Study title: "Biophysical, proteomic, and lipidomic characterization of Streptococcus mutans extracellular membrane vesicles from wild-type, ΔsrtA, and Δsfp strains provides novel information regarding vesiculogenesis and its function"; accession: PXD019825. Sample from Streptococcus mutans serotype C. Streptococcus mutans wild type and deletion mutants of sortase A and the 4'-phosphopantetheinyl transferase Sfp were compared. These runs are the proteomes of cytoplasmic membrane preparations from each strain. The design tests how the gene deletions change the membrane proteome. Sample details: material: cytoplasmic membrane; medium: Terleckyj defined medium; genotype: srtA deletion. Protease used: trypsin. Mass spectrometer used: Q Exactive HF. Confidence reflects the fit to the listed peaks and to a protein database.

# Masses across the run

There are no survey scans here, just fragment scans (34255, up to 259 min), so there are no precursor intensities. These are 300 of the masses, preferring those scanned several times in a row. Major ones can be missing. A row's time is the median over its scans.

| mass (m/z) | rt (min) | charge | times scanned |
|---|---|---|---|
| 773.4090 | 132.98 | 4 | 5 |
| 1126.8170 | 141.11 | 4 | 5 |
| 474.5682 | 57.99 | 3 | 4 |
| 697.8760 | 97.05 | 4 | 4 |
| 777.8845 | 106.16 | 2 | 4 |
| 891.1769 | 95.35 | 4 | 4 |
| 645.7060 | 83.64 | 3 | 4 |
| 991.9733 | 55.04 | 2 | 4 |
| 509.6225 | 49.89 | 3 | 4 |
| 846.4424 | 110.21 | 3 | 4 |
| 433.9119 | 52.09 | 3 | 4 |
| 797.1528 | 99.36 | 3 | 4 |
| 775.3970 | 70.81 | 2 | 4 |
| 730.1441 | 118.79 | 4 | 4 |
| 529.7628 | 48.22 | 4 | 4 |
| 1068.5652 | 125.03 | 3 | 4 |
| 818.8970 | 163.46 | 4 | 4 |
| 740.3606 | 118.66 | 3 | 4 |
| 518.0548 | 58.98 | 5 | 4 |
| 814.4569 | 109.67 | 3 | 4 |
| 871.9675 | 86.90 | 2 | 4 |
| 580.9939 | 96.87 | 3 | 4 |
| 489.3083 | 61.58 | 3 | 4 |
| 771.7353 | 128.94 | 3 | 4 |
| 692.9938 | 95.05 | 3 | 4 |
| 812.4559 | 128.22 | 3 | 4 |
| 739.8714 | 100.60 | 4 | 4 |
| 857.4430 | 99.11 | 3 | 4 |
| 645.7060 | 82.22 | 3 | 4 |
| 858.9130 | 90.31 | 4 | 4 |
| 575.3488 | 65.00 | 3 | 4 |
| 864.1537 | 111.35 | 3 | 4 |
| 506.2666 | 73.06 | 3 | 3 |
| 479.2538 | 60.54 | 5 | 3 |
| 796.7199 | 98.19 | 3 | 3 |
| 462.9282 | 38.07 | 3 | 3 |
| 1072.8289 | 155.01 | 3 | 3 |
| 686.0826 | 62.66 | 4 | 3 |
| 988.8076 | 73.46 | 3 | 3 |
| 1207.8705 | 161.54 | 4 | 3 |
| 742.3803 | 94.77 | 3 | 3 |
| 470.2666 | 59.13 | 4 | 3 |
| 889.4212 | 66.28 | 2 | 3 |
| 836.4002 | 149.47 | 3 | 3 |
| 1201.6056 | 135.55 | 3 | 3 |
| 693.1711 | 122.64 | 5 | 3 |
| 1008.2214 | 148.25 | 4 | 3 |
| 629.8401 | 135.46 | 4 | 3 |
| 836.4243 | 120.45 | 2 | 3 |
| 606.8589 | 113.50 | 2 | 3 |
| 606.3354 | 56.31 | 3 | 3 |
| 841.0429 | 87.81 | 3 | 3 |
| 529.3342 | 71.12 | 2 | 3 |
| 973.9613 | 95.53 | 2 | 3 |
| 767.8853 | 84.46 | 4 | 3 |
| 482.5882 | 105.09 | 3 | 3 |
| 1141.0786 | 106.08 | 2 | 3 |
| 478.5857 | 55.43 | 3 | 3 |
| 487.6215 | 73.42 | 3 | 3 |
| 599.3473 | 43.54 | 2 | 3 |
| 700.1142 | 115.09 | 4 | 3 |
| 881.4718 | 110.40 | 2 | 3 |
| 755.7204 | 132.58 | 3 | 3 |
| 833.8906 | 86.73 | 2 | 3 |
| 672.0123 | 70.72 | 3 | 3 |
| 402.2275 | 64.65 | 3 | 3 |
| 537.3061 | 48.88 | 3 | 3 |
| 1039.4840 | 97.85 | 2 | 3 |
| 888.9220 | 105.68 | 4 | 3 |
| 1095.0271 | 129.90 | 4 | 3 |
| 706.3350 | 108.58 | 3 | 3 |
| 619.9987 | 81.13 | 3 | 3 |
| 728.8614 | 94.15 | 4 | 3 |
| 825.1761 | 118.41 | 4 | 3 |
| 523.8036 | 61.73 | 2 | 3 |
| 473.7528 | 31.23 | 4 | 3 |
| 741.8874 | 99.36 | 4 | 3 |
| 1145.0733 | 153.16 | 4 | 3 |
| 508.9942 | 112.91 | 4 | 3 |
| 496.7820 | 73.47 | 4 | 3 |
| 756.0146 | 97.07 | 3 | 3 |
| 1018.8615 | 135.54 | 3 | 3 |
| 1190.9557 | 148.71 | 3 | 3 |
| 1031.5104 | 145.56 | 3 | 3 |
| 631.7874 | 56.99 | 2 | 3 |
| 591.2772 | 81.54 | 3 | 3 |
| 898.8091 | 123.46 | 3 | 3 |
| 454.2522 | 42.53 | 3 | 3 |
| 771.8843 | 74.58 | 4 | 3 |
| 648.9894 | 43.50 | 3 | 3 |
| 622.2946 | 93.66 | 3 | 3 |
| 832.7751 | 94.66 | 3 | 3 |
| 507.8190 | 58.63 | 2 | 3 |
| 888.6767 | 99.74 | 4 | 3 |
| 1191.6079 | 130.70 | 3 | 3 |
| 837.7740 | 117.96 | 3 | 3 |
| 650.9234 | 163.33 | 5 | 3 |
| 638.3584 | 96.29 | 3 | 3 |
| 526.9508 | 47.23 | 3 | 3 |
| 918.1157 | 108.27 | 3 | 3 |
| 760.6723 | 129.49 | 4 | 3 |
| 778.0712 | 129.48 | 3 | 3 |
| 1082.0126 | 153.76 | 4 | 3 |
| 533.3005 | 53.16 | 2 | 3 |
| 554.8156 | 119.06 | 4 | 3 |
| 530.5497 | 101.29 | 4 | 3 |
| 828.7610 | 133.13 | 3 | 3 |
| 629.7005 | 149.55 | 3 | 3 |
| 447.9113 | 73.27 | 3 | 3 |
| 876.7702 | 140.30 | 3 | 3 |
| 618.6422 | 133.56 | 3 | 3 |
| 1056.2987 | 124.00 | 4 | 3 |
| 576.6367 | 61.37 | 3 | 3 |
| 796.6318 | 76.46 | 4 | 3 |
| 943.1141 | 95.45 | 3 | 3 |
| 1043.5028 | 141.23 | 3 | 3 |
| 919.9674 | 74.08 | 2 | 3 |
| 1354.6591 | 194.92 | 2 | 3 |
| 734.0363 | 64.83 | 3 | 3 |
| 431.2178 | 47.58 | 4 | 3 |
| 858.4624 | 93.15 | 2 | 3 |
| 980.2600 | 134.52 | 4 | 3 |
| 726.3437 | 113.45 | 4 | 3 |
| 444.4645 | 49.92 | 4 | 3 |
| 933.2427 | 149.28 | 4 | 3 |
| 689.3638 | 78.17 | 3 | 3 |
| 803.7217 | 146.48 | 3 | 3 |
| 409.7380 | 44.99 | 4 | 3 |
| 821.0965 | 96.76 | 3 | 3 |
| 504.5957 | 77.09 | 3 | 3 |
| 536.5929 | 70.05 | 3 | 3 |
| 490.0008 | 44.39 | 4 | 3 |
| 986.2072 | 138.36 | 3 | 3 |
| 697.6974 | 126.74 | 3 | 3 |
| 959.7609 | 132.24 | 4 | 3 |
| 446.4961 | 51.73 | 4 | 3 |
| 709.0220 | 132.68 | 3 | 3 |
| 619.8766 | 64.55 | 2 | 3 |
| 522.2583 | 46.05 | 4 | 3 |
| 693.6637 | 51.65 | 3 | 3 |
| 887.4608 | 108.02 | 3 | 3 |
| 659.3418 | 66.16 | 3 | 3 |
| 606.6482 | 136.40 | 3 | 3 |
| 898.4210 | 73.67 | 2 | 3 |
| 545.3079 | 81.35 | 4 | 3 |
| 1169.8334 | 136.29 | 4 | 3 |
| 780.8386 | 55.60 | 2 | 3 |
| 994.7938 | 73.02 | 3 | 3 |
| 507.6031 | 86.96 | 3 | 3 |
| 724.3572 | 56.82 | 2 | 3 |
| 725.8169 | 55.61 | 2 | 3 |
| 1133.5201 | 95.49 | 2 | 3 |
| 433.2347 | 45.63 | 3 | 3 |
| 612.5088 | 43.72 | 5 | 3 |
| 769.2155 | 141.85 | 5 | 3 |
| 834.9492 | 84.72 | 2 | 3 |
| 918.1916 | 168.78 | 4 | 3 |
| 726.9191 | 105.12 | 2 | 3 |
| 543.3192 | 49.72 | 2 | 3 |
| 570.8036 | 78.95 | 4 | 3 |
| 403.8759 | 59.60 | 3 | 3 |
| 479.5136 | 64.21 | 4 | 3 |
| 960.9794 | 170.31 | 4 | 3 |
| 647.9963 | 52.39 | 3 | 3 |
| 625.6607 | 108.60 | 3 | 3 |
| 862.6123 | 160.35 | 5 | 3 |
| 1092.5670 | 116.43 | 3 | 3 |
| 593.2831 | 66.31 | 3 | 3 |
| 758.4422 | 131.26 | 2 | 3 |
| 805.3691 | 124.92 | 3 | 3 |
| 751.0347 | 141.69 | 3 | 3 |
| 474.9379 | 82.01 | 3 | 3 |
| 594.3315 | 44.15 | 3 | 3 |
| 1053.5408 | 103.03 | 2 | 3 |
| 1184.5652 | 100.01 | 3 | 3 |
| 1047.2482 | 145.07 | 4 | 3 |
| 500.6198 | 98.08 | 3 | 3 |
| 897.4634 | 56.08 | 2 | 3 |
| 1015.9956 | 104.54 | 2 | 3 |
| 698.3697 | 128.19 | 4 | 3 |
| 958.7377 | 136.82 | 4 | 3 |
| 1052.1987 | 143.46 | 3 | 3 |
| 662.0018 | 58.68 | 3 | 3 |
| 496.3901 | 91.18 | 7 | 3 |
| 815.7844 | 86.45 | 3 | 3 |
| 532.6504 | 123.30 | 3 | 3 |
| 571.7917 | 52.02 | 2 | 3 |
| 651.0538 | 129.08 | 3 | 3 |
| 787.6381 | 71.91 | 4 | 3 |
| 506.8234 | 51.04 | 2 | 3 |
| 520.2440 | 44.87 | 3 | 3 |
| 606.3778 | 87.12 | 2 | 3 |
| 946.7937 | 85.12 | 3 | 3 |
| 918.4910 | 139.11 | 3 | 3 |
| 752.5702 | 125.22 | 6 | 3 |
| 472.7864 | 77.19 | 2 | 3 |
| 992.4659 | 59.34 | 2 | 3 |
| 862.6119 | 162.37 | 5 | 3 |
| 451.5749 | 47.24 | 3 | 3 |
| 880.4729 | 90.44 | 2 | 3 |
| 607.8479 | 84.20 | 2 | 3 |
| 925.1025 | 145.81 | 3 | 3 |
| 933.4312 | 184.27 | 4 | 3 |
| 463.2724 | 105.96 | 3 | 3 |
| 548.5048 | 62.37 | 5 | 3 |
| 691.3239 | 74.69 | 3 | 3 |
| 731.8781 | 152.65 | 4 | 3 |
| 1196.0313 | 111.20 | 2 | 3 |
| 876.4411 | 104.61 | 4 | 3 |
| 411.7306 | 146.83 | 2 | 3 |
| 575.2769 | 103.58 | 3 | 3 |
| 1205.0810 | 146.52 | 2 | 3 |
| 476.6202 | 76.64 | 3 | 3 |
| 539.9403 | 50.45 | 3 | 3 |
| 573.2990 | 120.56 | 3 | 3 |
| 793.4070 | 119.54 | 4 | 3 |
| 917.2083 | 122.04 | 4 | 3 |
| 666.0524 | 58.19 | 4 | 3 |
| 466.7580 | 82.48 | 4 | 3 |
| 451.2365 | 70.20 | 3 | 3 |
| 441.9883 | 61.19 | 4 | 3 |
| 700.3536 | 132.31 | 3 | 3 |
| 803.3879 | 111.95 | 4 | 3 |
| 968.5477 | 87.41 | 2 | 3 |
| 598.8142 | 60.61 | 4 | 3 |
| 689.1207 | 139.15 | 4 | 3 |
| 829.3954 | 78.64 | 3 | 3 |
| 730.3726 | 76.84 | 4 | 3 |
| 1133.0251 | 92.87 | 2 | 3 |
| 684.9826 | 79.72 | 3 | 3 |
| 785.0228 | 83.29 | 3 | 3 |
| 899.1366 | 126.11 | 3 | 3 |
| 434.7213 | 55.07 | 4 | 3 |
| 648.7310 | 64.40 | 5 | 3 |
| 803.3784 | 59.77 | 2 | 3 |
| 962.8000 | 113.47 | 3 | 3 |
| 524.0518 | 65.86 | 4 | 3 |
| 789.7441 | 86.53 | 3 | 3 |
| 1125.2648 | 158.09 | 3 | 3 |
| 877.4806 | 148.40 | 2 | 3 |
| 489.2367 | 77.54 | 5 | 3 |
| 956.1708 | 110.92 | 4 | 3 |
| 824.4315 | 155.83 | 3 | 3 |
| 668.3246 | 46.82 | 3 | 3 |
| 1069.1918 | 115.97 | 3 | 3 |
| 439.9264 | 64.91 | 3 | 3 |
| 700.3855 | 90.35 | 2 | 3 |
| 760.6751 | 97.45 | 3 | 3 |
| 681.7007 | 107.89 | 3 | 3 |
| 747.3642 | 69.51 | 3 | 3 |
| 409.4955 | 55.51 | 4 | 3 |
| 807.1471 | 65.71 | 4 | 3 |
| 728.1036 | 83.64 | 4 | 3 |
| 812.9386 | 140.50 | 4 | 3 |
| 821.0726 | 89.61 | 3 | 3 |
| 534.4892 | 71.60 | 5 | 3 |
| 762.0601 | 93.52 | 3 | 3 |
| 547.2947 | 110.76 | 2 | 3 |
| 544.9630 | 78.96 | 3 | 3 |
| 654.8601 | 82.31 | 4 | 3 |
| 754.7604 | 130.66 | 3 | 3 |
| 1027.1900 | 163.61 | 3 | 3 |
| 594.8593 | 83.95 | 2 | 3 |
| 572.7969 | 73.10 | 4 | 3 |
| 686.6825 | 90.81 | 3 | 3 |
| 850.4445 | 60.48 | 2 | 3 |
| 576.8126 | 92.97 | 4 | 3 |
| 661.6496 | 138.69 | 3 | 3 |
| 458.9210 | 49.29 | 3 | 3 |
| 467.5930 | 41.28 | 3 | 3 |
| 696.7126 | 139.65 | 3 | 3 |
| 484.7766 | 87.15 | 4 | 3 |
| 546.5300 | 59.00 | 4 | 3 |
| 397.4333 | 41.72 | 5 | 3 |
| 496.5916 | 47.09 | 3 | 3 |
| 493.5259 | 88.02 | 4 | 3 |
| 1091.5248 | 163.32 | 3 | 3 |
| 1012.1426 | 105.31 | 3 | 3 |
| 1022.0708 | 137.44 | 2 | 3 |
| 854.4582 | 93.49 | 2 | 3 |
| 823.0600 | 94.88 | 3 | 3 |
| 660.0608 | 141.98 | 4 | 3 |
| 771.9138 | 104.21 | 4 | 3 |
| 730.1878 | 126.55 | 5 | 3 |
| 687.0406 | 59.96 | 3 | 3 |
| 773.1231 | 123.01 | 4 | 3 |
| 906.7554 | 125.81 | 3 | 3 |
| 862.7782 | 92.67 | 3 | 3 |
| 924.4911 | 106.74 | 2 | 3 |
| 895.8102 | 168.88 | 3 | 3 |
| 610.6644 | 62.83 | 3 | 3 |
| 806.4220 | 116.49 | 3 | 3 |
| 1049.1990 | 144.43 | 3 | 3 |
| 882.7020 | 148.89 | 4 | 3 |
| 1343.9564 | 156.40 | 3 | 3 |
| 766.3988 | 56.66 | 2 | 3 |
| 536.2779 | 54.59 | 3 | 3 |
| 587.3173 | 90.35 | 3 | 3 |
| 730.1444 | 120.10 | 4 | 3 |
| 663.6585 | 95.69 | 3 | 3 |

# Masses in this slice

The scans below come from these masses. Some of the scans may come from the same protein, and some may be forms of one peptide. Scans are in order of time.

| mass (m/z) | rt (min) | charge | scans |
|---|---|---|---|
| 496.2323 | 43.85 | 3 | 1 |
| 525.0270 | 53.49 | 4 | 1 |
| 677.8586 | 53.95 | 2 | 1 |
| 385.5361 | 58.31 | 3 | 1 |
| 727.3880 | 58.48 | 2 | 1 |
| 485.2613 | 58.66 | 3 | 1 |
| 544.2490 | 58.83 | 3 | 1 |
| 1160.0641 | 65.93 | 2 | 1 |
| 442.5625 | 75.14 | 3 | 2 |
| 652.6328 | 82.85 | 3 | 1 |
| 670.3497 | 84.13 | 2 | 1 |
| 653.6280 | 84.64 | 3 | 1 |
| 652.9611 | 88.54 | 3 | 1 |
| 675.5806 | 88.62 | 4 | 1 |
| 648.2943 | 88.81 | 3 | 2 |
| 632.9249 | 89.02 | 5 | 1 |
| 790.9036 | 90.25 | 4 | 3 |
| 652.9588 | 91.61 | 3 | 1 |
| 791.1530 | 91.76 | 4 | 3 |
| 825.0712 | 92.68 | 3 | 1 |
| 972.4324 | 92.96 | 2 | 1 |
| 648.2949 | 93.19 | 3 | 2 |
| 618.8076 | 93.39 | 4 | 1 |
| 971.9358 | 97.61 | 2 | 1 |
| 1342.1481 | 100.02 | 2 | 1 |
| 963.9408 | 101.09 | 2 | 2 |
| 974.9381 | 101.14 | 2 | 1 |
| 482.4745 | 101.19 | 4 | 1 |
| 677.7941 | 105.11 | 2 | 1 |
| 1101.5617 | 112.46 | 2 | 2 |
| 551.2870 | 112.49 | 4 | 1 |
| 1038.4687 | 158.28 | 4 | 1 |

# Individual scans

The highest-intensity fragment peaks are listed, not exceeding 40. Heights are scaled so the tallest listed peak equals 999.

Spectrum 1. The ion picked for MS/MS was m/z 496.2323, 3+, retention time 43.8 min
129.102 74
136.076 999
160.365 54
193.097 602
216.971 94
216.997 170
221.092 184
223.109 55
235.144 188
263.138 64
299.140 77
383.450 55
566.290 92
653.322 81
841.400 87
Fragment annotation: y5 = 566.290, y6 +S = 653.322, y8 +ST = 841.400, b2 +GY = 221.092, y1-H2O = 129.102, a2 = 193.097, internal YV-CO = 235.144, internal YV = 263.138, imm(Y) = 136.076
Leading candidate: GYVYYSTSGYQAK
Assignment confidence: 0.90

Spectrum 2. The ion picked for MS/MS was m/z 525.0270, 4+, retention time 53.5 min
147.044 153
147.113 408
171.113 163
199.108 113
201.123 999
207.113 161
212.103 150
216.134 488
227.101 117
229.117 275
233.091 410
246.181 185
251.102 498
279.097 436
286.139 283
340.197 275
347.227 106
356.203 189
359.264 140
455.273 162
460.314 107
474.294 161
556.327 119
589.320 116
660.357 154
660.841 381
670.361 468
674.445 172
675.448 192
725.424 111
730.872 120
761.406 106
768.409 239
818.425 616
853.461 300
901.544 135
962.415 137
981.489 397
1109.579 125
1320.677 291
Fragment annotation: y1 +K = 147.113, y2 +V = 246.181, y3 +L = 359.264, y4 +D = 474.294, y5 +D = 589.320, y6 +A = 660.357, y7 +T = 761.406, y8 +G = 818.425, y9 +Y = 981.489, y10 +K = 1109.579, y12 +PN = 1320.677, y12 2+ = 660.841, y14 2+ +SK = 768.409, y16 2+ +GI = 853.461, b2 +YD = 279.097, a2 = 251.102, internal LG = 171.113, internal IS = 201.123, internal PN = 212.103, internal SK = 216.134, internal DL = 229.117, internal DLG = 286.139, internal KPN = 340.197
Leading candidate: YDLGISKPNKYGTADDLVK
Assignment confidence: 0.99
Another precursor seems to contribute: RQAVTNPETILSIK, 3+, precursor 523.97. Ions: y3 = 347.227, b3 = 356.203, b4 = 455.273, y4 = 460.314, b6 = 670.361, y6 = 674.445

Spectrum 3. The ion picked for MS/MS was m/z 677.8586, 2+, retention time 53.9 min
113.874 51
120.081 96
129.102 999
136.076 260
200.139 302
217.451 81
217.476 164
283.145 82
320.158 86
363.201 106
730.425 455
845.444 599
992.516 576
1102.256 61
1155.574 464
Fragment annotation: y7 = 730.425, y8 +N(deam) = 845.444, y9 +F = 992.516, y10 +Y = 1155.574, b2 +AK = 200.139, b3 +Y = 363.201, imm(F) = 120.081, imm(Y) = 136.076
Leading candidate: AKYFN(deam)GTNILGR
Assignment confidence: 0.90

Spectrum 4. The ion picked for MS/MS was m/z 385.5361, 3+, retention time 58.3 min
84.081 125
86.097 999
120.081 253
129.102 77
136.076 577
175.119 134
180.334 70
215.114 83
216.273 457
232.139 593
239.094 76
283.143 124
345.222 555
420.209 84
Fragment annotation: y1 +R = 175.119, y2 +G = 232.139, y3 +L = 345.222, y2-NH3 = 215.114, a2 = 283.143, imm(L/I) = 86.097, imm(F) = 120.081, imm(Y) = 136.076
Leading candidate: YFNGTNILGR
Assignment confidence: 0.90

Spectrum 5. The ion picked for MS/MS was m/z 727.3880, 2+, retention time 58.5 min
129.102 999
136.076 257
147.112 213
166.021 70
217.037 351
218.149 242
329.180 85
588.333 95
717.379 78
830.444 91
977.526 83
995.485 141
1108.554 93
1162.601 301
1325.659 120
Fragment annotation: y1 +K = 147.112, y2 +A = 218.149, y5 +ELQ = 588.333, y6 +E = 717.379, y8 +FL = 977.526, y11 +GGA = 1162.601, y12 +Y = 1325.659, b9 = 995.485, b10 +L = 1108.554, y1-H2O = 129.102, y3-NH3 = 329.180, imm(Y) = 136.076
Leading candidate: KYGGAFLEELQAK
Assignment confidence: 0.99

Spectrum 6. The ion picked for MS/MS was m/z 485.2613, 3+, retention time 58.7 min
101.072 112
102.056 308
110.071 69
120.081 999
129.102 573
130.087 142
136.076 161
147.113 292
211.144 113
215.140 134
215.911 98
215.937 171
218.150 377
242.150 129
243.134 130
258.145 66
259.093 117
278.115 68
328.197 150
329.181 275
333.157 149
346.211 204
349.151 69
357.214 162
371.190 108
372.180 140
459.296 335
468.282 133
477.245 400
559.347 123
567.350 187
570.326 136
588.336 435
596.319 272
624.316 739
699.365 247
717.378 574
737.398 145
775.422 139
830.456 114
Same neutral mass as scan 5, at another charge and at about the same time. Shared peaks include scan 5's y1, y2, y5 and y6.
Fragment annotation: y1 +K = 147.113, y2 +A = 218.150, y3 +Q = 346.211, y4 +L = 459.296, y5 +E = 588.336, y6 +E = 717.378, y7 +L = 830.456, b5 = 477.245, b6 +F = 624.316, b7 +L = 737.398, y1-H2O = 129.102, y1-NH3 = 130.087, y3-H2O = 328.197, y3-NH3 = 329.181, y5-H2O = 570.326, y6-H2O = 699.365, a6 = 596.319, internal LE-CO = 215.140, internal LQ = 242.150, internal LE = 243.134, internal EE = 259.093, internal YGG = 278.115, internal GGAF = 333.157, internal YGGA = 349.151, internal ELQ = 371.190, imm(Q) = 101.072, imm(E) = 102.056, imm(F) = 120.081, imm(Y) = 136.076
Leading candidate: KYGGAFLEELQAK
Assignment confidence: 0.99

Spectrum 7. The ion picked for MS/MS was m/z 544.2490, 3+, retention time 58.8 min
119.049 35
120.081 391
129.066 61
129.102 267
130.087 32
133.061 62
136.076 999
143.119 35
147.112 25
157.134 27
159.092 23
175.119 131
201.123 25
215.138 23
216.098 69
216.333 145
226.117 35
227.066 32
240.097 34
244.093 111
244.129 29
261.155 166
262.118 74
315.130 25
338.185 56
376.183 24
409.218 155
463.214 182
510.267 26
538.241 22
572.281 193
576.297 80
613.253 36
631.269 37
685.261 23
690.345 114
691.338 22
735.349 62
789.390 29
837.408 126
Fragment annotation: y1 +K = 147.112, y2 +N = 261.155, y3 +D = 376.183, y4 +S = 463.214, y5 +I = 576.297, y6 +N = 690.345, y7 +F = 837.408, b2 +DQ = 244.093, b3 +A = 315.130, b6 +TNT = 631.269, y1-H2O = 129.102, y1-NH3 = 130.087, y2-NH3 = 244.129, b2-NH3 = 227.066, b6-H2O = 613.253, a2 = 216.098, precursor-H2O 3+ = 538.241, internal IS = 201.123, internal FN = 262.118, imm(F) = 120.081, imm(Y) = 136.076
Leading candidate: DQATNTYFNISDNK
Assignment confidence: 0.99

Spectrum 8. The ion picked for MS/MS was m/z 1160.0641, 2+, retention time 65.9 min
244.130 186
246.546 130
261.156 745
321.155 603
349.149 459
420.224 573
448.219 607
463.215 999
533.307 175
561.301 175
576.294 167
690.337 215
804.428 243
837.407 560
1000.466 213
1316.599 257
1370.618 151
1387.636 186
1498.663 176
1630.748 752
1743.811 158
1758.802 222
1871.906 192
Relative to scan 7, the neutral mass is about 688.39 Da heavier. Shared peaks include scan 7's y2, y4, y5, y6 and y7.
Fragment annotation: y2 +NK = 261.156, y4 +SD = 463.215, y5 +I = 576.294, y6 +N = 690.337, y7 +F = 837.407, y8 +Y = 1000.466, y11 +TNT = 1316.599, y12 +A = 1387.636, y14 +DQ = 1630.748, y15 +K = 1758.802, y16 +L = 1871.906, b4 = 349.149, b5 +V = 448.219, b6 +L = 561.301, b8 +KD = 804.428, b16 = 1743.811, y2-NH3 = 244.130, y12-NH3 = 1370.618, y13-NH3 = 1498.663, a4 = 321.155, a5 = 420.224, a6 = 533.307
Leading candidate: GAGYVLKDQATNTYFNISDNK
Assignment confidence: 0.99

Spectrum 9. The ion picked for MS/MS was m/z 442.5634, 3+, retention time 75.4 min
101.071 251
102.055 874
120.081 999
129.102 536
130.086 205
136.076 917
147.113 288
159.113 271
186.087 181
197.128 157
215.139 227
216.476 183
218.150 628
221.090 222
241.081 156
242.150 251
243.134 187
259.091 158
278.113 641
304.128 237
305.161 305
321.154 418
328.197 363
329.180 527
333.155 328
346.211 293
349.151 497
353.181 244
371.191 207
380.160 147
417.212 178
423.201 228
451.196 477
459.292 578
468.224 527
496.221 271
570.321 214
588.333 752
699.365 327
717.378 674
Compared with scan 5, the neutral mass is about 128.09 Da lighter. Recurring here: that scan's y1, y2, y5 and y6.
Fragment annotation: y1 +K = 147.113, y2 +A = 218.150, y3 +Q = 346.211, y4 +L = 459.292, y5 +E = 588.333, y6 +E = 717.378, b2 +YG = 221.090, b3 +G = 278.113, b4 +A = 349.151, b5 +F = 496.221, y1-H2O = 129.102, y1-NH3 = 130.086, y3-H2O = 328.197, y3-NH3 = 329.180, y5-H2O = 570.321, y6-H2O = 699.365, a4 = 321.154, a5 = 468.224, internal GGA = 186.087, internal LE-CO = 215.139, internal EE-H2O = 241.081, internal LQ = 242.150, internal LE = 243.134, internal EE = 259.091, internal GGAF = 333.155, internal ELQ-H2O = 353.181, internal ELQ = 371.191, imm(Q) = 101.071, imm(E) = 102.055, imm(F) = 120.081, imm(Y) = 136.076
Leading candidate: YGGAFLEELQAK
Assignment confidence: 0.99

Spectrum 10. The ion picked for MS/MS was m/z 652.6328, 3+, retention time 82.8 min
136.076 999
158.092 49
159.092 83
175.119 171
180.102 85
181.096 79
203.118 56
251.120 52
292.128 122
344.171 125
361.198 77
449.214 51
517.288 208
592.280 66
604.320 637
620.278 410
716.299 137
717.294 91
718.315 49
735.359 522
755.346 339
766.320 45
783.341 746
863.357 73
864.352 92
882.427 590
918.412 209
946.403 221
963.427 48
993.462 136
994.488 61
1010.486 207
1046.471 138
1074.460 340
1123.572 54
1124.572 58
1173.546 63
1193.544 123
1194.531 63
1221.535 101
Fragment annotation: y1 +R = 175.119, y2 +W = 361.198, y4 +GV = 517.288, y5 +S = 604.320, y6 +M = 735.359, y7 +F = 882.427, y8 +Q = 1010.486, y9 +Y = 1173.546, b3 +RYE = 449.214, b5 +NG = 620.278, b6 +Y = 783.341, b7 +Y = 946.403, b8 +Q = 1074.460, b9 +F = 1221.535, y1-NH3 = 158.092, y2-NH3 = 344.171, y8-NH3 = 993.462, b6-NH3 = 766.320, a5 = 592.280, a6 = 755.346, a7 = 918.412, a8 = 1046.471, a9 = 1193.544, internal YQ = 292.128, imm(Y) = 136.076, imm(W) = 159.092
Leading candidate: RYENGYYQFMSGVWR
Assignment confidence: 0.99

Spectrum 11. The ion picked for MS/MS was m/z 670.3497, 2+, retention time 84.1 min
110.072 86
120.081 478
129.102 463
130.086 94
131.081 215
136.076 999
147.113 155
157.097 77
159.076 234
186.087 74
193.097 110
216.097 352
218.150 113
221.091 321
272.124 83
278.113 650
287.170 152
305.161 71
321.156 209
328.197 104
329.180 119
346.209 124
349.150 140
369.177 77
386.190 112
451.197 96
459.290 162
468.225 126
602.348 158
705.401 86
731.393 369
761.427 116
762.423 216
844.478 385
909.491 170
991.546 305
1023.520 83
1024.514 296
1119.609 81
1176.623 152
Against scan 9, this peptide measures about 14.02 Da heavier. Recurring here: that scan's b2, b3, b4, y1, y2, y3 and y4. Shifted by that mass: that scan's y5 to 602.348, y6 to 731.393.
Fragment annotation: y1 +K = 147.113, y2 +A = 218.150, y3 +Q = 346.209, y4 +L = 459.290, y5 +E(me) = 602.348, y6 +E = 731.393, y7 +L = 844.478, y8 +F = 991.546, y10 +GA = 1119.609, y11 +G = 1176.623, b2 +YG = 221.091, b3 +G = 278.113, b4 +A = 349.150, y1-H2O = 129.102, y1-NH3 = 130.086, y3-H2O = 328.197, y3-NH3 = 329.180, a2 = 193.097, a4 = 321.156, internal GGA = 186.087, internal LEE(me) = 386.190, imm(F) = 120.081, imm(Y) = 136.076
Leading candidate: YGGAFLEE(me)LQAK
Assignment confidence: 0.85

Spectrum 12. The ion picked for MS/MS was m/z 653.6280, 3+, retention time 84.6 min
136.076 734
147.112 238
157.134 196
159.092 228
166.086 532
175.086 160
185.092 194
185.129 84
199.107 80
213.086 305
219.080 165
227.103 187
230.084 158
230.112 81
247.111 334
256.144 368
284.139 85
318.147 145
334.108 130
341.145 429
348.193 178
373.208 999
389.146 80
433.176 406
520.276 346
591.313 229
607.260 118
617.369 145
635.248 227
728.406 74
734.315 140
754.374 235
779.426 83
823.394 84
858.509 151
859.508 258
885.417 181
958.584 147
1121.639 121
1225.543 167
Fragment annotation: y1 +K = 147.112, y3 +PE = 373.208, y4 +F = 520.276, y5 +A = 591.313, y6 +Y = 754.374, y7 +M = 885.417, y10 +PDQ = 1225.543, b2 +VM(ox) = 247.111, b3 +A = 318.147, b4 +D = 433.176, b5 +W(ox) = 635.248, b6 +V = 734.315, internal PD-CO = 185.092, internal PE-CO = 199.107, internal PD = 213.086, internal M(ox)A = 219.080, internal PE = 227.103, internal M(ox)AD = 334.108, internal PDQ = 341.145, internal ADW(ox) = 389.146, imm(Y) = 136.076, imm(W) = 159.092
Leading candidate: VM(ox)ADW(ox)VPDQMYAFPEK
Assignment confidence: 0.99

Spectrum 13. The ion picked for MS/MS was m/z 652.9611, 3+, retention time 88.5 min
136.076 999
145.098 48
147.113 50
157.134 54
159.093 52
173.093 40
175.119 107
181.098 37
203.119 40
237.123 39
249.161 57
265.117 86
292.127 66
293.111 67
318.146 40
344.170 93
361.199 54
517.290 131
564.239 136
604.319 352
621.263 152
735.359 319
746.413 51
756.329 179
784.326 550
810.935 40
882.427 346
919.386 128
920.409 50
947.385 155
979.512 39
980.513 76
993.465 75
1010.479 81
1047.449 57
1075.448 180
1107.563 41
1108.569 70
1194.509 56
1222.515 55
Compared with scan 10, the neutral mass is about 0.98 Da heavier. The peaks in common include scan 10's y1, y2, y4, y5, y6, y7 and y8. Shifted by that mass: that scan's b5 to 621.263, b6 to 784.326, b7 to 947.385, b8 to 1075.448, b9 to 1222.515.
Fragment annotation: y1 +R = 175.119, y2 +W = 361.199, y4 +GV = 517.290, y5 +S = 604.319, y6 +M = 735.359, y7 +F = 882.427, y8 +Q = 1010.479, b4 = 564.239, b5 +G = 621.263, b6 +Y = 784.326, b7 +Y = 947.385, b8 +Q = 1075.448, b9 +F = 1222.515, y2-NH3 = 344.170, y8-NH3 = 993.465, a6 = 756.329, a8 = 1047.449, internal YE-CO = 265.117, internal YQ = 292.127, internal YE = 293.111, imm(Y) = 136.076, imm(W) = 159.093
Leading candidate: RYEN(deam)GYYQFMSGVWR
Assignment confidence: 0.90

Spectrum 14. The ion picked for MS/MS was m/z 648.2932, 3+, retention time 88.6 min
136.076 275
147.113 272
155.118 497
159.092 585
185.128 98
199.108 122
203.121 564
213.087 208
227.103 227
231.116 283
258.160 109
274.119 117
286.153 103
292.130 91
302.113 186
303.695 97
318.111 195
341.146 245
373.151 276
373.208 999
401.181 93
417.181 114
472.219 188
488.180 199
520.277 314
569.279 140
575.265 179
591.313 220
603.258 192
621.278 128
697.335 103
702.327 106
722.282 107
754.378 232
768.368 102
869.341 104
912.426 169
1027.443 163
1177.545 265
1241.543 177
Against scan 12, the neutral mass is about 16.00 Da lighter. Recurring here: scan 12's y1, y3, y4, y5 and y6. Moved by the same mass: scan 12's b4 to 417.181.
Fragment annotation: y1 +K = 147.113, y3 +PE = 373.208, y4 +F = 520.277, y5 +A = 591.313, y6 +Y = 754.378, y10 = 1241.543, y10 2+ = 621.278, b2 +VM = 231.116, b4 +AD = 417.181, b5 +W = 603.258, b6 +V = 702.327, y10-CH4SO = 1177.545, a2 = 203.121, a5 = 575.265, internal PE-CO = 199.108, internal PD = 213.087, internal PE = 227.103, internal WV-CO = 258.160, internal DW-CO = 274.119, internal WV = 286.153, internal DW = 302.113, internal MAD = 318.111, internal PDQ = 341.146, internal ADW = 373.151, internal DWV = 401.181, internal ADWV = 472.219, internal PDQM(ox) = 488.180, internal PDQM(ox)YA = 722.282, imm(Y) = 136.076, imm(W) = 159.092
Leading candidate: VMADWVPDQM(ox)YAFPEK
Assignment confidence: 0.99
Another precursor seems to contribute: LNDGAFLALDGSAQYQMK, 3+, precursor 647.98. Ions: y5 = 697.335, y6 = 768.368, y8 = 912.426, y9 = 1027.443

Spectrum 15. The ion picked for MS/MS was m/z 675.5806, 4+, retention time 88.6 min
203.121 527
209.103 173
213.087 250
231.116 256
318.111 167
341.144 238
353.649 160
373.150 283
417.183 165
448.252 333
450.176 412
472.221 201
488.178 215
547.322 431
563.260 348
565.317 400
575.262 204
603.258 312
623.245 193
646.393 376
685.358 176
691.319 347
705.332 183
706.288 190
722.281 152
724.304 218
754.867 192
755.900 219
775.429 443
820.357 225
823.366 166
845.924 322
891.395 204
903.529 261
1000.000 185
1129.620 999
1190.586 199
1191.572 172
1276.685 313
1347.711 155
Compared with scan 14, the neutral mass is about 756.44 Da heavier. Shared peaks include scan 14's b2, b4 and b5. Moved by the same mass: scan 14's y1 to 903.529 (y8 here), y3 to 1129.620 (y10 here), y4 to 1276.685 (y11 here).
Fragment annotation: y4 = 448.252, y5 +V = 547.322, y6 +V = 646.393, y7 +E = 775.429, y8 +K = 903.529, y10 +PE = 1129.620, y10 2+ = 565.317, y11 +F = 1276.685, y12 +A = 1347.711, y13 2+ +Y = 755.900, b2 +VM = 231.116, b4 +AD = 417.183, b5 +W = 603.258, y20-H2O 2+ = 1190.586, a2 = 203.121, a5 = 575.262, internal PD = 213.087, internal MAD = 318.111, internal PDQ = 341.144, internal ADW = 373.150, internal ADWV = 472.221, internal PDQM(ox) = 488.178, internal PDQM(ox)YA = 722.281
Leading candidate: VMADWVPDQM(ox)YAFPEKEVVTATR
Assignment confidence: 0.90
Another precursor seems to contribute: HAQDGNTVLFSTHVLSVAEQLC(cam)DR, 4+, precursor 675.08. Ions: b2 = 209.103, y3 = 450.176, y4 = 563.260, y5 = 691.319, b7 = 724.304, y6 = 820.357, b8 = 823.366, y7 = 891.395

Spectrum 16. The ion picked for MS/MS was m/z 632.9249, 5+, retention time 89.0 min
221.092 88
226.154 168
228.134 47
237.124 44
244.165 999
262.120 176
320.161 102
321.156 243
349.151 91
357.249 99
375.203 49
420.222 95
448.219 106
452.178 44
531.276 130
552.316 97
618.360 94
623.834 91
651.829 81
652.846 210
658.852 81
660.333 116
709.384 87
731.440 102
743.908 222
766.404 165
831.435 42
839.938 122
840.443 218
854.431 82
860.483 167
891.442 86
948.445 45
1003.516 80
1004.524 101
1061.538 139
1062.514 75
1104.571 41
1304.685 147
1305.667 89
Compared with scan 8, this peptide measures about 841.47 Da heavier. The peaks in common include scan 8's b4 and b5. Moved by the same mass: that scan's y4 to 1304.685 (y11 here).
Fragment annotation: y2 +PK = 244.165, y3 +L = 357.249, y5 +NF = 618.360, y6 +I = 731.440, y7 +E = 860.483, y11 = 1304.685, y11 2+ = 652.846, y12 2+ +I = 709.384, y13 2+ +N = 766.404, y14 2+ +F = 839.938, b4 = 349.151, b5 +V = 448.219, b10 = 1003.516, b11 +T = 1104.571, b13 2+ +NT = 660.333, y2-H2O = 226.154, y14-NH3 2+ = 831.435, b13-NH3 2+ = 651.829, a4 = 321.156, a5 = 420.222, internal GY = 221.092, internal NI = 228.134, internal FN = 262.120, internal GYV = 320.161, internal FNI = 375.203, y14 2+ isotope = 840.443
Leading candidate: GAGYVLKDQATNTYFNISDNKEINFLPK
Assignment confidence: 0.99

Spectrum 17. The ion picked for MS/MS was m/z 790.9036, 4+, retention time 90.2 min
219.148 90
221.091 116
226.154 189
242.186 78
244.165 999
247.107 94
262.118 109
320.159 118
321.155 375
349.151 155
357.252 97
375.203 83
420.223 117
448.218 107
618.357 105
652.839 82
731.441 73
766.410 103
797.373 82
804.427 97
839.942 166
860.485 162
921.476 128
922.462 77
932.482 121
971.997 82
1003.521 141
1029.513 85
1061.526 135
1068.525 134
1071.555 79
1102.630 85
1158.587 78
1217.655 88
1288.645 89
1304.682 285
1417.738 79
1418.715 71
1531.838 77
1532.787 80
The same neutral mass as scan 16, at another charge. Shared peaks include that scan's y3, y5, y6, y7, y11, y11 2+, y13 2+ and y14 2+.
Fragment annotation: y2 +PK = 244.165, y3 +L = 357.252, y5 +NF = 618.357, y6 +I = 731.441, y7 +E = 860.485, y9 +NK = 1102.630, y10 +D = 1217.655, y11 +S = 1304.682, y11 2+ = 652.839, y13 2+ +NI = 766.410, y14 2+ +F = 839.942, y15 2+ +Y = 921.476, y16 2+ +T = 971.997, b4 = 349.151, b5 +V = 448.218, b8 +LKD = 804.427, b9 +Q = 932.482, b10 +A = 1003.521, y2-H2O = 226.154, a4 = 321.155, a5 = 420.223, internal GY = 221.091, internal LK = 242.186, internal FN = 262.118, internal GYV = 320.159, internal FNI = 375.203
Leading candidate: GAGYVLKDQATNTYFNISDNKEINFLPK
Assignment confidence: 0.99

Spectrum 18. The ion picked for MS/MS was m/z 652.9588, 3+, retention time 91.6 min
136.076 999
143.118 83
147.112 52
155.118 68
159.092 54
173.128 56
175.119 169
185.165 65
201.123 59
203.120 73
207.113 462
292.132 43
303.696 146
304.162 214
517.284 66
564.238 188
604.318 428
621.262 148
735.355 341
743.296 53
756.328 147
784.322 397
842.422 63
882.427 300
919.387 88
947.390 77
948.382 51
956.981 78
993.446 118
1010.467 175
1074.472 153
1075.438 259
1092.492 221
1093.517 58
Same precursor as scan 13, but 3 min later. Recurring here: that scan's b6, b7, b8, y1, y4, y5, y6 and y7.
Fragment annotation: y1 +R = 175.119, y4 +GVW = 517.284, y5 +S = 604.318, y6 +M = 735.355, y7 +F = 882.427, b4 = 564.238, b5 +G = 621.262, b6 +Y = 784.322, b7 +Y = 947.390, b8 +Q = 1075.438, y8-NH3 = 993.446, a6 = 756.328, a7 = 919.387, imm(Y) = 136.076, imm(W) = 159.092
Leading candidate: RYEN(deam)GYYQFMSGVWR
Assignment confidence: 0.95

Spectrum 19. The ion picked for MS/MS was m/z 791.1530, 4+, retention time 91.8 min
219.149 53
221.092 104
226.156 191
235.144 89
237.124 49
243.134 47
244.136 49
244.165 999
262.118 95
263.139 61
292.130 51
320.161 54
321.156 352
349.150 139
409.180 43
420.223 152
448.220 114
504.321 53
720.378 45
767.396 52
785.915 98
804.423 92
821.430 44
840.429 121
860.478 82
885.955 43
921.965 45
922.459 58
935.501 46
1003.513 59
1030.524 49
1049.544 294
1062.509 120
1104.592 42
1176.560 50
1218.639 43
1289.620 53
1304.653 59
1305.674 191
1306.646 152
Relative to scan 16, this peptide measures about 0.99 Da heavier. Shared peaks include scan 16's b4, b5, b10, y2 and y7. Shifted by that mass, divided by the ion's charge: that scan's y11 to 1305.674, y14 2+ to 840.429.
Fragment annotation: y2 +PK = 244.165, y4 +FL = 504.321, y7 +EIN = 860.478, y10 +DN(deam)K = 1218.639, y11 +S = 1305.674, y14 2+ +FNI = 840.429, y15 2+ +Y = 921.965, b4 = 349.150, b5 +V = 448.220, b8 +LKD = 804.423, b10 +QA = 1003.513, y2-H2O = 226.156, a4 = 321.156, a5 = 420.223, internal GY = 221.092, internal YV-CO = 235.144, internal EI = 243.134, internal FN = 262.118, internal YV = 263.139, internal AGY = 292.130, internal GYV = 320.161, y15 2+ isotope = 922.459
Leading candidate: GAGYVLKDQATNTYFNISDN(deam)KEINFLPK
Assignment confidence: 0.70
Not ruled out: GAGYVLKDQATNTYFNISDNKEIN(deam)FLPK (0.15)
The site of the modification is ambiguous.

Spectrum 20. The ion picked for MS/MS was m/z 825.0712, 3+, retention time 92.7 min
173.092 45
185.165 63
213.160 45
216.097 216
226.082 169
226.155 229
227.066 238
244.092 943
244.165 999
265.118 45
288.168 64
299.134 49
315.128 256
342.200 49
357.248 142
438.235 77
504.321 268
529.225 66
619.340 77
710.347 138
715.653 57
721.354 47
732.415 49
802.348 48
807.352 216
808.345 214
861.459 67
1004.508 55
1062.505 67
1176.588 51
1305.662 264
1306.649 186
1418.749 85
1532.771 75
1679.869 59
Against scan 7, this peptide measures about 842.47 Da heavier. The peaks in common include scan 7's b2 and b3. Shifted by that mass: scan 7's y4 to 1305.662 (y11 here), y5 to 1418.749 (y12 here), y7 to 1679.869 (y14 here).
Fragment annotation: y2 +PK = 244.165, y3 +L = 357.248, y4 +F = 504.321, y5 +N(deam) = 619.340, y6 +I = 732.415, y7 +E = 861.459, y11 = 1305.662, y12 +I = 1418.749, y13 +N = 1532.771, y14 +F = 1679.869, b2 +DQ = 244.092, b3 +A = 315.128, y2-H2O = 226.155, b2-H2O = 226.082, b2-NH3 = 227.066, a2 = 216.097, internal AT = 173.092, internal TY = 265.118
Leading candidate: DQATNTYFNISDNKEIN(deam)FLPK
Assignment confidence: 0.98

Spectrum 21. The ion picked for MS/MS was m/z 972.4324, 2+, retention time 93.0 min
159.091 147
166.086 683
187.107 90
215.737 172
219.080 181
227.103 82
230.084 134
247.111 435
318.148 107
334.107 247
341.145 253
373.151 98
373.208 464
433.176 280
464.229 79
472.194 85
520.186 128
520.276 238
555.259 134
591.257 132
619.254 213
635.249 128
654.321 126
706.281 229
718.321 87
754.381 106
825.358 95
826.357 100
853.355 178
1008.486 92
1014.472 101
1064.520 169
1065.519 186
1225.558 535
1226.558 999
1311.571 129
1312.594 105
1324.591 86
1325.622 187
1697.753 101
Compared with scan 14, this peptide measures about 0.99 Da heavier. Shared peaks include scan 14's y3, y4 and y6.
Fragment annotation: y3 +PEK = 373.208, y4 +F = 520.276, y6 +YA = 754.381, y14 = 1697.753, b2 +VM(ox) = 247.111, b3 +A = 318.148, b4 +D = 433.176, b5 +W = 619.254, b6 +V = 718.321, b5-CH4SO = 555.259, b6-CH4SO = 654.321, a5 = 591.257, internal M(ox)A = 219.080, internal PE = 227.103, internal M(ox)AD = 334.107, internal ADW = 373.151, internal M(ox)ADW = 520.186, imm(W) = 159.091
Leading candidate: VM(ox)ADWVPDQ(deam)MYAFPEK
Assignment confidence: 0.95

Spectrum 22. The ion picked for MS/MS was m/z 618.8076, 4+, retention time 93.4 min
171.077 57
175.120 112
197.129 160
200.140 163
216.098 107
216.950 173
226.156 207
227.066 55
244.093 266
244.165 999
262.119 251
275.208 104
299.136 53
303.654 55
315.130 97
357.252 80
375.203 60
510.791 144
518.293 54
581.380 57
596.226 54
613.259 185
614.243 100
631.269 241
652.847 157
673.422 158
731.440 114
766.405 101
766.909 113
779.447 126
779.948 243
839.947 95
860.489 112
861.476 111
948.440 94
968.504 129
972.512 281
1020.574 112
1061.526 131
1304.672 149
Relative to scan 20, the neutral mass is about 0.99 Da lighter. Shared peaks include that scan's b2, b3, y2 and y3. Moved by the same mass: that scan's y6 to 731.440, y11 to 1304.672.
Fragment annotation: y2 +PK = 244.165, y3 +L = 357.252, y6 +INF = 731.440, y7 +E = 860.489, y11 = 1304.672, y11 2+ = 652.847, y13 2+ +NI = 766.405, y14 2+ +F = 839.947, b2 +DQ = 244.093, b3 +A = 315.130, b6 +TNT = 631.269, y2-H2O = 226.156, b2-NH3 = 227.066, b6-H2O = 613.259, b6-NH3 = 614.243, a2 = 216.098, internal FN = 262.119, internal FNI = 375.203, y13 2+ isotope = 766.909
Leading candidate: DQATNTYFNISDNKEINFLPK
Assignment confidence: 0.99

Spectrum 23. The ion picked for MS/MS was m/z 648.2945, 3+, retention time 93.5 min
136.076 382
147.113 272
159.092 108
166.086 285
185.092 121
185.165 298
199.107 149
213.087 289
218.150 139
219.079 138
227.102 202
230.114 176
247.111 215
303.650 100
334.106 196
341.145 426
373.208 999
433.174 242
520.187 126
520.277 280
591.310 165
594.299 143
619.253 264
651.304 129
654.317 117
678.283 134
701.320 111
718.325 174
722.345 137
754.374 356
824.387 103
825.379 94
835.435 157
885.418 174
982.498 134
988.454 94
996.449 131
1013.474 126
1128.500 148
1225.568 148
Same precursor as scan 14, but 5 min later. A modification may sit on another residue here, which would move the fragments between the two sites. Shared peaks include that scan's y1, y3, y4, y5 and y6.
Fragment annotation: y1 +K = 147.113, y3 +PE = 373.208, y4 +F = 520.277, y5 +A = 591.310, y6 +Y = 754.374, y7 +M = 885.418, y8 +Q = 1013.474, y9 +D = 1128.500, b2 +VM(ox) = 247.111, b4 +AD = 433.174, b5 +W = 619.253, b6 +V = 718.325, y8-NH3 = 996.449, internal PD-CO = 185.092, internal PE-CO = 199.107, internal PD = 213.087, internal M(ox)A = 219.079, internal PE = 227.102, internal M(ox)AD = 334.106, internal PDQ = 341.145, internal M(ox)ADW = 520.187, imm(Y) = 136.076, imm(W) = 159.092
Leading candidate: VM(ox)ADWVPDQMYAFPEK
Assignment confidence: 0.99

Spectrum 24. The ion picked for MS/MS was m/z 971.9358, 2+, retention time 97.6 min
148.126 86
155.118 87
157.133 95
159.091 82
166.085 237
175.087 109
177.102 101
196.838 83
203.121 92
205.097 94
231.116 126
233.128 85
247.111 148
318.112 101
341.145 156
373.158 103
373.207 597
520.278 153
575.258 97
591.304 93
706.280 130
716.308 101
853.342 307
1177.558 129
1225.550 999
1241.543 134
Same neutral mass as scan 14, in a different charge state, but 9 min later. A modification may sit on another residue here, which would move the fragments between the two sites. The peaks in common include scan 14's y3, y4 and y5.
Fragment annotation: y3 +PEK = 373.207, y4 +F = 520.278, y5 +A = 591.304, y10 = 1225.550, b2 +VM(ox) = 247.111, internal PDQ = 341.145, internal PDQMYA = 706.280, imm(W) = 159.091
Leading candidate: VM(ox)ADWVPDQMYAFPEK
Assignment confidence: 0.80
Not ruled out: VMADWVPDQM(ox)YAFPEK (0.10)
The site of the modification is ambiguous.

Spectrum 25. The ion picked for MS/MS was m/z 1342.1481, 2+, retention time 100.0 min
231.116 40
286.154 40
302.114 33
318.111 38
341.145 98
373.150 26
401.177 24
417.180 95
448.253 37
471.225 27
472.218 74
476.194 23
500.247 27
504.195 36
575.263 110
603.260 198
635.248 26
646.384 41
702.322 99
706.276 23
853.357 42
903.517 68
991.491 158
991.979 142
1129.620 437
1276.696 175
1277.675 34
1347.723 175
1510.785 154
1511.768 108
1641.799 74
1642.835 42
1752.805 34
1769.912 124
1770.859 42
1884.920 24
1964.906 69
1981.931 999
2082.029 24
Compared with scan 15, the neutral mass is about 16.01 Da lighter. The peaks in common include that scan's b4, b5, y4, y6, y8, y10, y11 and y12.
Fragment annotation: y4 = 448.253, y6 +VV = 646.384, y8 +KE = 903.517, y10 +PE = 1129.620, y11 +F = 1276.696, y12 +A = 1347.723, y13 +Y = 1510.785, y14 +M = 1641.799, y15 +Q = 1769.912, y16 +D = 1884.920, y17 +P = 1981.931, y17 2+ = 991.491, b2 +VM = 231.116, b4 +AD = 417.180, b5 +W = 603.260, b6 +V = 702.322, y17-NH3 = 1964.906, a5 = 575.263, internal WV = 286.154, internal DW = 302.114, internal MAD = 318.111, internal PDQ = 341.145, internal ADW = 373.150, internal ADWV = 472.218, internal MADW = 504.195, internal PDQMY = 635.248
Leading candidate: VMADWVPDQMYAFPEKEVVTATR
Assignment confidence: 0.99

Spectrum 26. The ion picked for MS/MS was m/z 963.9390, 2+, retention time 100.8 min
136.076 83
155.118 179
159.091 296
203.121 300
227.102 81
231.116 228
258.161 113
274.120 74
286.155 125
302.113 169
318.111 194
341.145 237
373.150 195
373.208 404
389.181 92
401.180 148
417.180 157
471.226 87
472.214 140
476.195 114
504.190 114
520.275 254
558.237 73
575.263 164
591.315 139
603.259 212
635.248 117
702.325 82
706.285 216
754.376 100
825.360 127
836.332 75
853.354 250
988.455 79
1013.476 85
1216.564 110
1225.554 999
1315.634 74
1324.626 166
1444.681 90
Compared with scan 14, this peptide measures about 15.99 Da lighter. Recurring here: that scan's b2, b4, b5, b6, y3, y4, y5 and y6. Shifted by that mass: that scan's y10 to 1225.554.
Fragment annotation: y3 +PEK = 373.208, y4 +F = 520.275, y5 +A = 591.315, y6 +Y = 754.376, y8 +QM = 1013.476, y10 +PD = 1225.554, y11 +V = 1324.626, b2 +VM = 231.116, b4 +AD = 417.180, b5 +W = 603.259, b6 +V = 702.325, a2 = 203.121, a5 = 575.263, internal PE = 227.102, internal WV-CO = 258.161, internal DW-CO = 274.120, internal WV = 286.155, internal DW = 302.113, internal MAD = 318.111, internal PDQ = 341.145, internal ADW = 373.150, internal DWV = 401.180, internal MADW = 504.190, internal PDQMY = 635.248, internal PDQMYA = 706.285, imm(Y) = 136.076, imm(W) = 159.091
Leading candidate: VMADWVPDQMYAFPEK
Assignment confidence: 0.99

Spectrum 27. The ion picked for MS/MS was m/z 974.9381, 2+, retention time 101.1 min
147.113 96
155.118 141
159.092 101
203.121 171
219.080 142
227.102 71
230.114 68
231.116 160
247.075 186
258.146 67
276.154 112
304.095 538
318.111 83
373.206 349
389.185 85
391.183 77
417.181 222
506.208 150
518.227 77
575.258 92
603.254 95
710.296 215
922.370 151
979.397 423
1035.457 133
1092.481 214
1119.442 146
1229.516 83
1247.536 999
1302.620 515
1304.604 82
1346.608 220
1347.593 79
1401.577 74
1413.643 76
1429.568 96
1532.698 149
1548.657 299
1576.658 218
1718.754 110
Fragment annotation: no assignments
Leading candidate: unknown

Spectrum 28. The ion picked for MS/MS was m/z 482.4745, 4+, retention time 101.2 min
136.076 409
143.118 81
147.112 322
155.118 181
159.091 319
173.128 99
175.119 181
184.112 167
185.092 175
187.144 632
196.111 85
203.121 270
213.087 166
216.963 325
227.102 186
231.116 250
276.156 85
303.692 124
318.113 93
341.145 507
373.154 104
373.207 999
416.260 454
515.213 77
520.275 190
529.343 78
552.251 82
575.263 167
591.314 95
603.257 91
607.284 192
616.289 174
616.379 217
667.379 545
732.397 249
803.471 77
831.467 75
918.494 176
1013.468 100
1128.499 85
Same neutral mass as scan 26, at another charge and at about the same time. Recurring here: that scan's b2, b5, y3, y4, y5 and y8.
Fragment annotation: y1 +K = 147.112, y2 +E = 276.156, y3 +P = 373.207, y4 +F = 520.275, y5 +A = 591.314, y8 +QMY = 1013.468, y9 +D = 1128.499, b2 +VM = 231.116, b5 +ADW = 603.257, a2 = 203.121, a5 = 575.263, internal MAD = 318.113, internal PDQ = 341.145, imm(Y) = 136.076, imm(W) = 159.091
Leading candidate: VMADWVPDQMYAFPEK
Assignment confidence: 0.99

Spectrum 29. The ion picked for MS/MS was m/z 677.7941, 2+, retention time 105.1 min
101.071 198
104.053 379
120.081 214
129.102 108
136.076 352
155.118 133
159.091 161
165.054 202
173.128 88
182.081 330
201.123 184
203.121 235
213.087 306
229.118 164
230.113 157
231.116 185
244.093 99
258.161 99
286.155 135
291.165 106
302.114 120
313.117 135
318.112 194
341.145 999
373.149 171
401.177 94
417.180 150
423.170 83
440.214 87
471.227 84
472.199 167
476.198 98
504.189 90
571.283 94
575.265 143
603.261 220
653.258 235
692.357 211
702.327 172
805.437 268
Relative to scan 26, this peptide measures about 572.29 Da lighter. Recurring here: scan 26's b2, b4, b5 and b6. Shifted by that mass: that scan's y6 to 182.081 (y1 here), y10 to 653.258 (y5 here).
Fragment annotation: y1 +Y = 182.081, y5 = 653.258, b2 +VM = 231.116, b4 +AD = 417.180, b5 +W = 603.261, b6 +V = 702.327, y3-H2O = 423.170, a2 = 203.121, a5 = 575.265, internal MAD = 318.112, internal PDQ = 341.145, internal ADW = 373.149, internal VPDQ = 440.214, internal MADW = 504.189, imm(Q) = 101.071, imm(M) = 104.053, imm(Y) = 136.076, imm(W) = 159.091
Leading candidate: VMADWVPDQMY
Assignment confidence: 0.99

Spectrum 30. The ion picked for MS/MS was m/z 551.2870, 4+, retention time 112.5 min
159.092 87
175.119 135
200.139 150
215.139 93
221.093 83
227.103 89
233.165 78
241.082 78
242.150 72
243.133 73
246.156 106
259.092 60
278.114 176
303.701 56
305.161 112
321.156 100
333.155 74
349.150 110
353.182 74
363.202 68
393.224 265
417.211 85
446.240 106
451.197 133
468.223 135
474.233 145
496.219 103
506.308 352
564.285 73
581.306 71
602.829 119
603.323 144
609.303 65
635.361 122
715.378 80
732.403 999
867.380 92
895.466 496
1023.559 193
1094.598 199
Compared with scan 9, this peptide measures about 876.45 Da heavier. Recurring here: scan 9's b2, b3, b4 and b5. Moved by the same mass: that scan's y1 to 1023.559 (y8 here), y2 to 1094.598 (y9 here).
Fragment annotation: y1 +R = 175.119, y2 +A = 246.156, y3 +F = 393.224, y4 +L = 506.308, y6 +PE = 732.403, y7 +Y = 895.466, y8 +K = 1023.559, y9 +A = 1094.598, b2 +YG = 221.093, b3 +G = 278.114, b4 +A = 349.150, b5 +F = 496.219, b6 +L = 609.303, b8 +EE = 867.380, y6-NH3 = 715.378, y10-H2O 2+ = 602.829, y10-NH3 2+ = 603.323, a4 = 321.156, a5 = 468.223, a6 = 581.306, internal AK = 200.139, internal LE-CO = 215.139, internal PE = 227.103, internal EE-H2O = 241.082, internal LQ = 242.150, internal LE = 243.133, internal EE = 259.092, internal GGAF = 333.155, internal AKY = 363.202
Leading candidate: YGGAFLEELQAKYPELFAR
Assignment confidence: 0.99

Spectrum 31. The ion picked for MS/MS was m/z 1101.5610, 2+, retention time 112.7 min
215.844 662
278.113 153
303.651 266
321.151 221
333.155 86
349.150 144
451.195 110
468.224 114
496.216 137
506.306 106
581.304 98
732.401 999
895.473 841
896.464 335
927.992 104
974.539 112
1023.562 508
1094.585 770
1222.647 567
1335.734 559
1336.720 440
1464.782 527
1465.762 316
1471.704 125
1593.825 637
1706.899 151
Same neutral mass as scan 30, at another charge and at about the same time. Shared peaks include scan 30's b3, b4, b5, y4, y6, y7, y8 and y9.
Fragment annotation: y4 = 506.306, y6 +PE = 732.401, y7 +Y = 895.473, y8 +K = 1023.562, y9 +A = 1094.585, y10 +Q = 1222.647, y11 +L = 1335.734, y12 +E = 1464.782, y13 +E = 1593.825, y14 +L = 1706.899, b3 +YGG = 278.113, b4 +A = 349.150, b5 +F = 496.216, a5 = 468.224, internal GGAF = 333.155
Leading candidate: YGGAFLEELQAKYPELFAR
Assignment confidence: 0.99

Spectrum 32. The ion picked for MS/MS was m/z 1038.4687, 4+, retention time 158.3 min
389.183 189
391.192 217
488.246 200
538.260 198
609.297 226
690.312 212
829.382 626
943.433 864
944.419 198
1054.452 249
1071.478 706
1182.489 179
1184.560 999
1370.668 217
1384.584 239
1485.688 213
Fragment annotation: y3 +TDR = 391.192, y4 +F = 538.260, y5 +A = 609.297, y7 +GY = 829.382, y8 +N = 943.433, y9 +Q = 1071.478, y10 +I = 1184.560, y12 +SV = 1370.668, y13 +D = 1485.688, b6 = 690.312, b10 = 1182.489, b12 +MA = 1384.584, y9-NH3 = 1054.452, internal PQY = 389.183, internal PQYV = 488.246
Leading candidate: FAEWGVTDFEMAPQYVSSTDGSFLDSVIQNGYAFTDR
Assignment confidence: 0.90

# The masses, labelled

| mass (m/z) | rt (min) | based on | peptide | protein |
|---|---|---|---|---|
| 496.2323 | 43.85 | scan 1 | GYVYYSTSGYQAK | gtfB |
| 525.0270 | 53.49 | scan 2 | YDLGISKPNKYGTADDLVK | gtfB (or a close relative) |
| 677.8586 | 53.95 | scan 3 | AKYFN(deam)GTNILGR | gtfB (or a close relative) |
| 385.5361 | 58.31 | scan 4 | YFNGTNILGR | gtfB (or a close relative) |
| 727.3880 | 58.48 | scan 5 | KYGGAFLEELQAK | gtfB (or a close relative) |
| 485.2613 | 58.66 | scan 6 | KYGGAFLEELQAK | gtfB (or a close relative) |
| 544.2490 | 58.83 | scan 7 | DQATNTYFNISDNK | gtfB |
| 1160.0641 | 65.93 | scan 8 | GAGYVLKDQATNTYFNISDNK | gtfB |
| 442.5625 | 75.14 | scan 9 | YGGAFLEELQAK | gtfB (or a close relative) |
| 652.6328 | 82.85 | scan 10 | RYENGYYQFMSGVWR | gtfB |
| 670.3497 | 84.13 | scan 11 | YGGAFLEE(me)LQAK | gtfB (or a close relative) |
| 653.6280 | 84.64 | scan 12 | VM(ox)ADW(ox)VPDQMYAFPEK | gtfB |
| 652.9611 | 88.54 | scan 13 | RYEN(deam)GYYQFMSGVWR | gtfB |
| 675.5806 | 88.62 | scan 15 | VMADWVPDQM(ox)YAFPEKEVVTATR | gtfB |
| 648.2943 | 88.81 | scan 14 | VMADWVPDQM(ox)YAFPEK | gtfB |
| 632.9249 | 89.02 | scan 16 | GAGYVLKDQATNTYFNISDNKEINFLPK | gtfB |
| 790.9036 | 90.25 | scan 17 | GAGYVLKDQATNTYFNISDNKEINFLPK | gtfB |
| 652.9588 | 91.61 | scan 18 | RYEN(deam)GYYQFMSGVWR | gtfB |
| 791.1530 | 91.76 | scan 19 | GAGYVLKDQATNTYFNISDN(deam)KEINFLPK (site uncertain) | gtfB |
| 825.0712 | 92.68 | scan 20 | DQATNTYFNISDNKEIN(deam)FLPK | gtfB |
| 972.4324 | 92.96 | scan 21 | VM(ox)ADWVPDQ(deam)MYAFPEK | gtfB |
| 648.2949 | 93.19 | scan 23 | VM(ox)ADWVPDQMYAFPEK | gtfB |
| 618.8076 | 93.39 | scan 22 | DQATNTYFNISDNKEINFLPK | gtfB |
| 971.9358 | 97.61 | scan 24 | VM(ox)ADWVPDQMYAFPEK (site uncertain) | gtfB |
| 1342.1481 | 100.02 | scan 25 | VMADWVPDQMYAFPEKEVVTATR | gtfB |
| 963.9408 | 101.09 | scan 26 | VMADWVPDQMYAFPEK | gtfB |
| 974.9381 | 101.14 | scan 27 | no label | - |
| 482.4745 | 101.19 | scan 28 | VMADWVPDQMYAFPEK | gtfB |
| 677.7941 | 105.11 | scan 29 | VMADWVPDQMY | gtfB (or a close relative) |
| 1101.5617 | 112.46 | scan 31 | YGGAFLEELQAKYPELFAR | gtfB (or a close relative) |
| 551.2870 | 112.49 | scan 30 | YGGAFLEELQAKYPELFAR | gtfB (or a close relative) |
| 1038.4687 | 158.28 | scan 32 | FAEWGVTDFEMAPQYVSSTDGSFLDSVIQNGYAFTDR | gtfB (or a close relative) |

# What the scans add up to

- Scans 1, 2, 3, 4, 5, 6, 7, 8, 9, 10, 11, 12, 13, 14, 15, 16, 17, 18, 19, 20, 21, 22, 23, 24, 25, 26, 28, 29, 30, 31 and 32: 16 peptides of Glucosyltransferase-I (gtfB, P08987). These scans cover residues 859-914, 926-948, 980-999, 1019-1058, 1075-1087 and 1148-1162 of its 1476 residues. 8 of the peptides could also come from a close relative.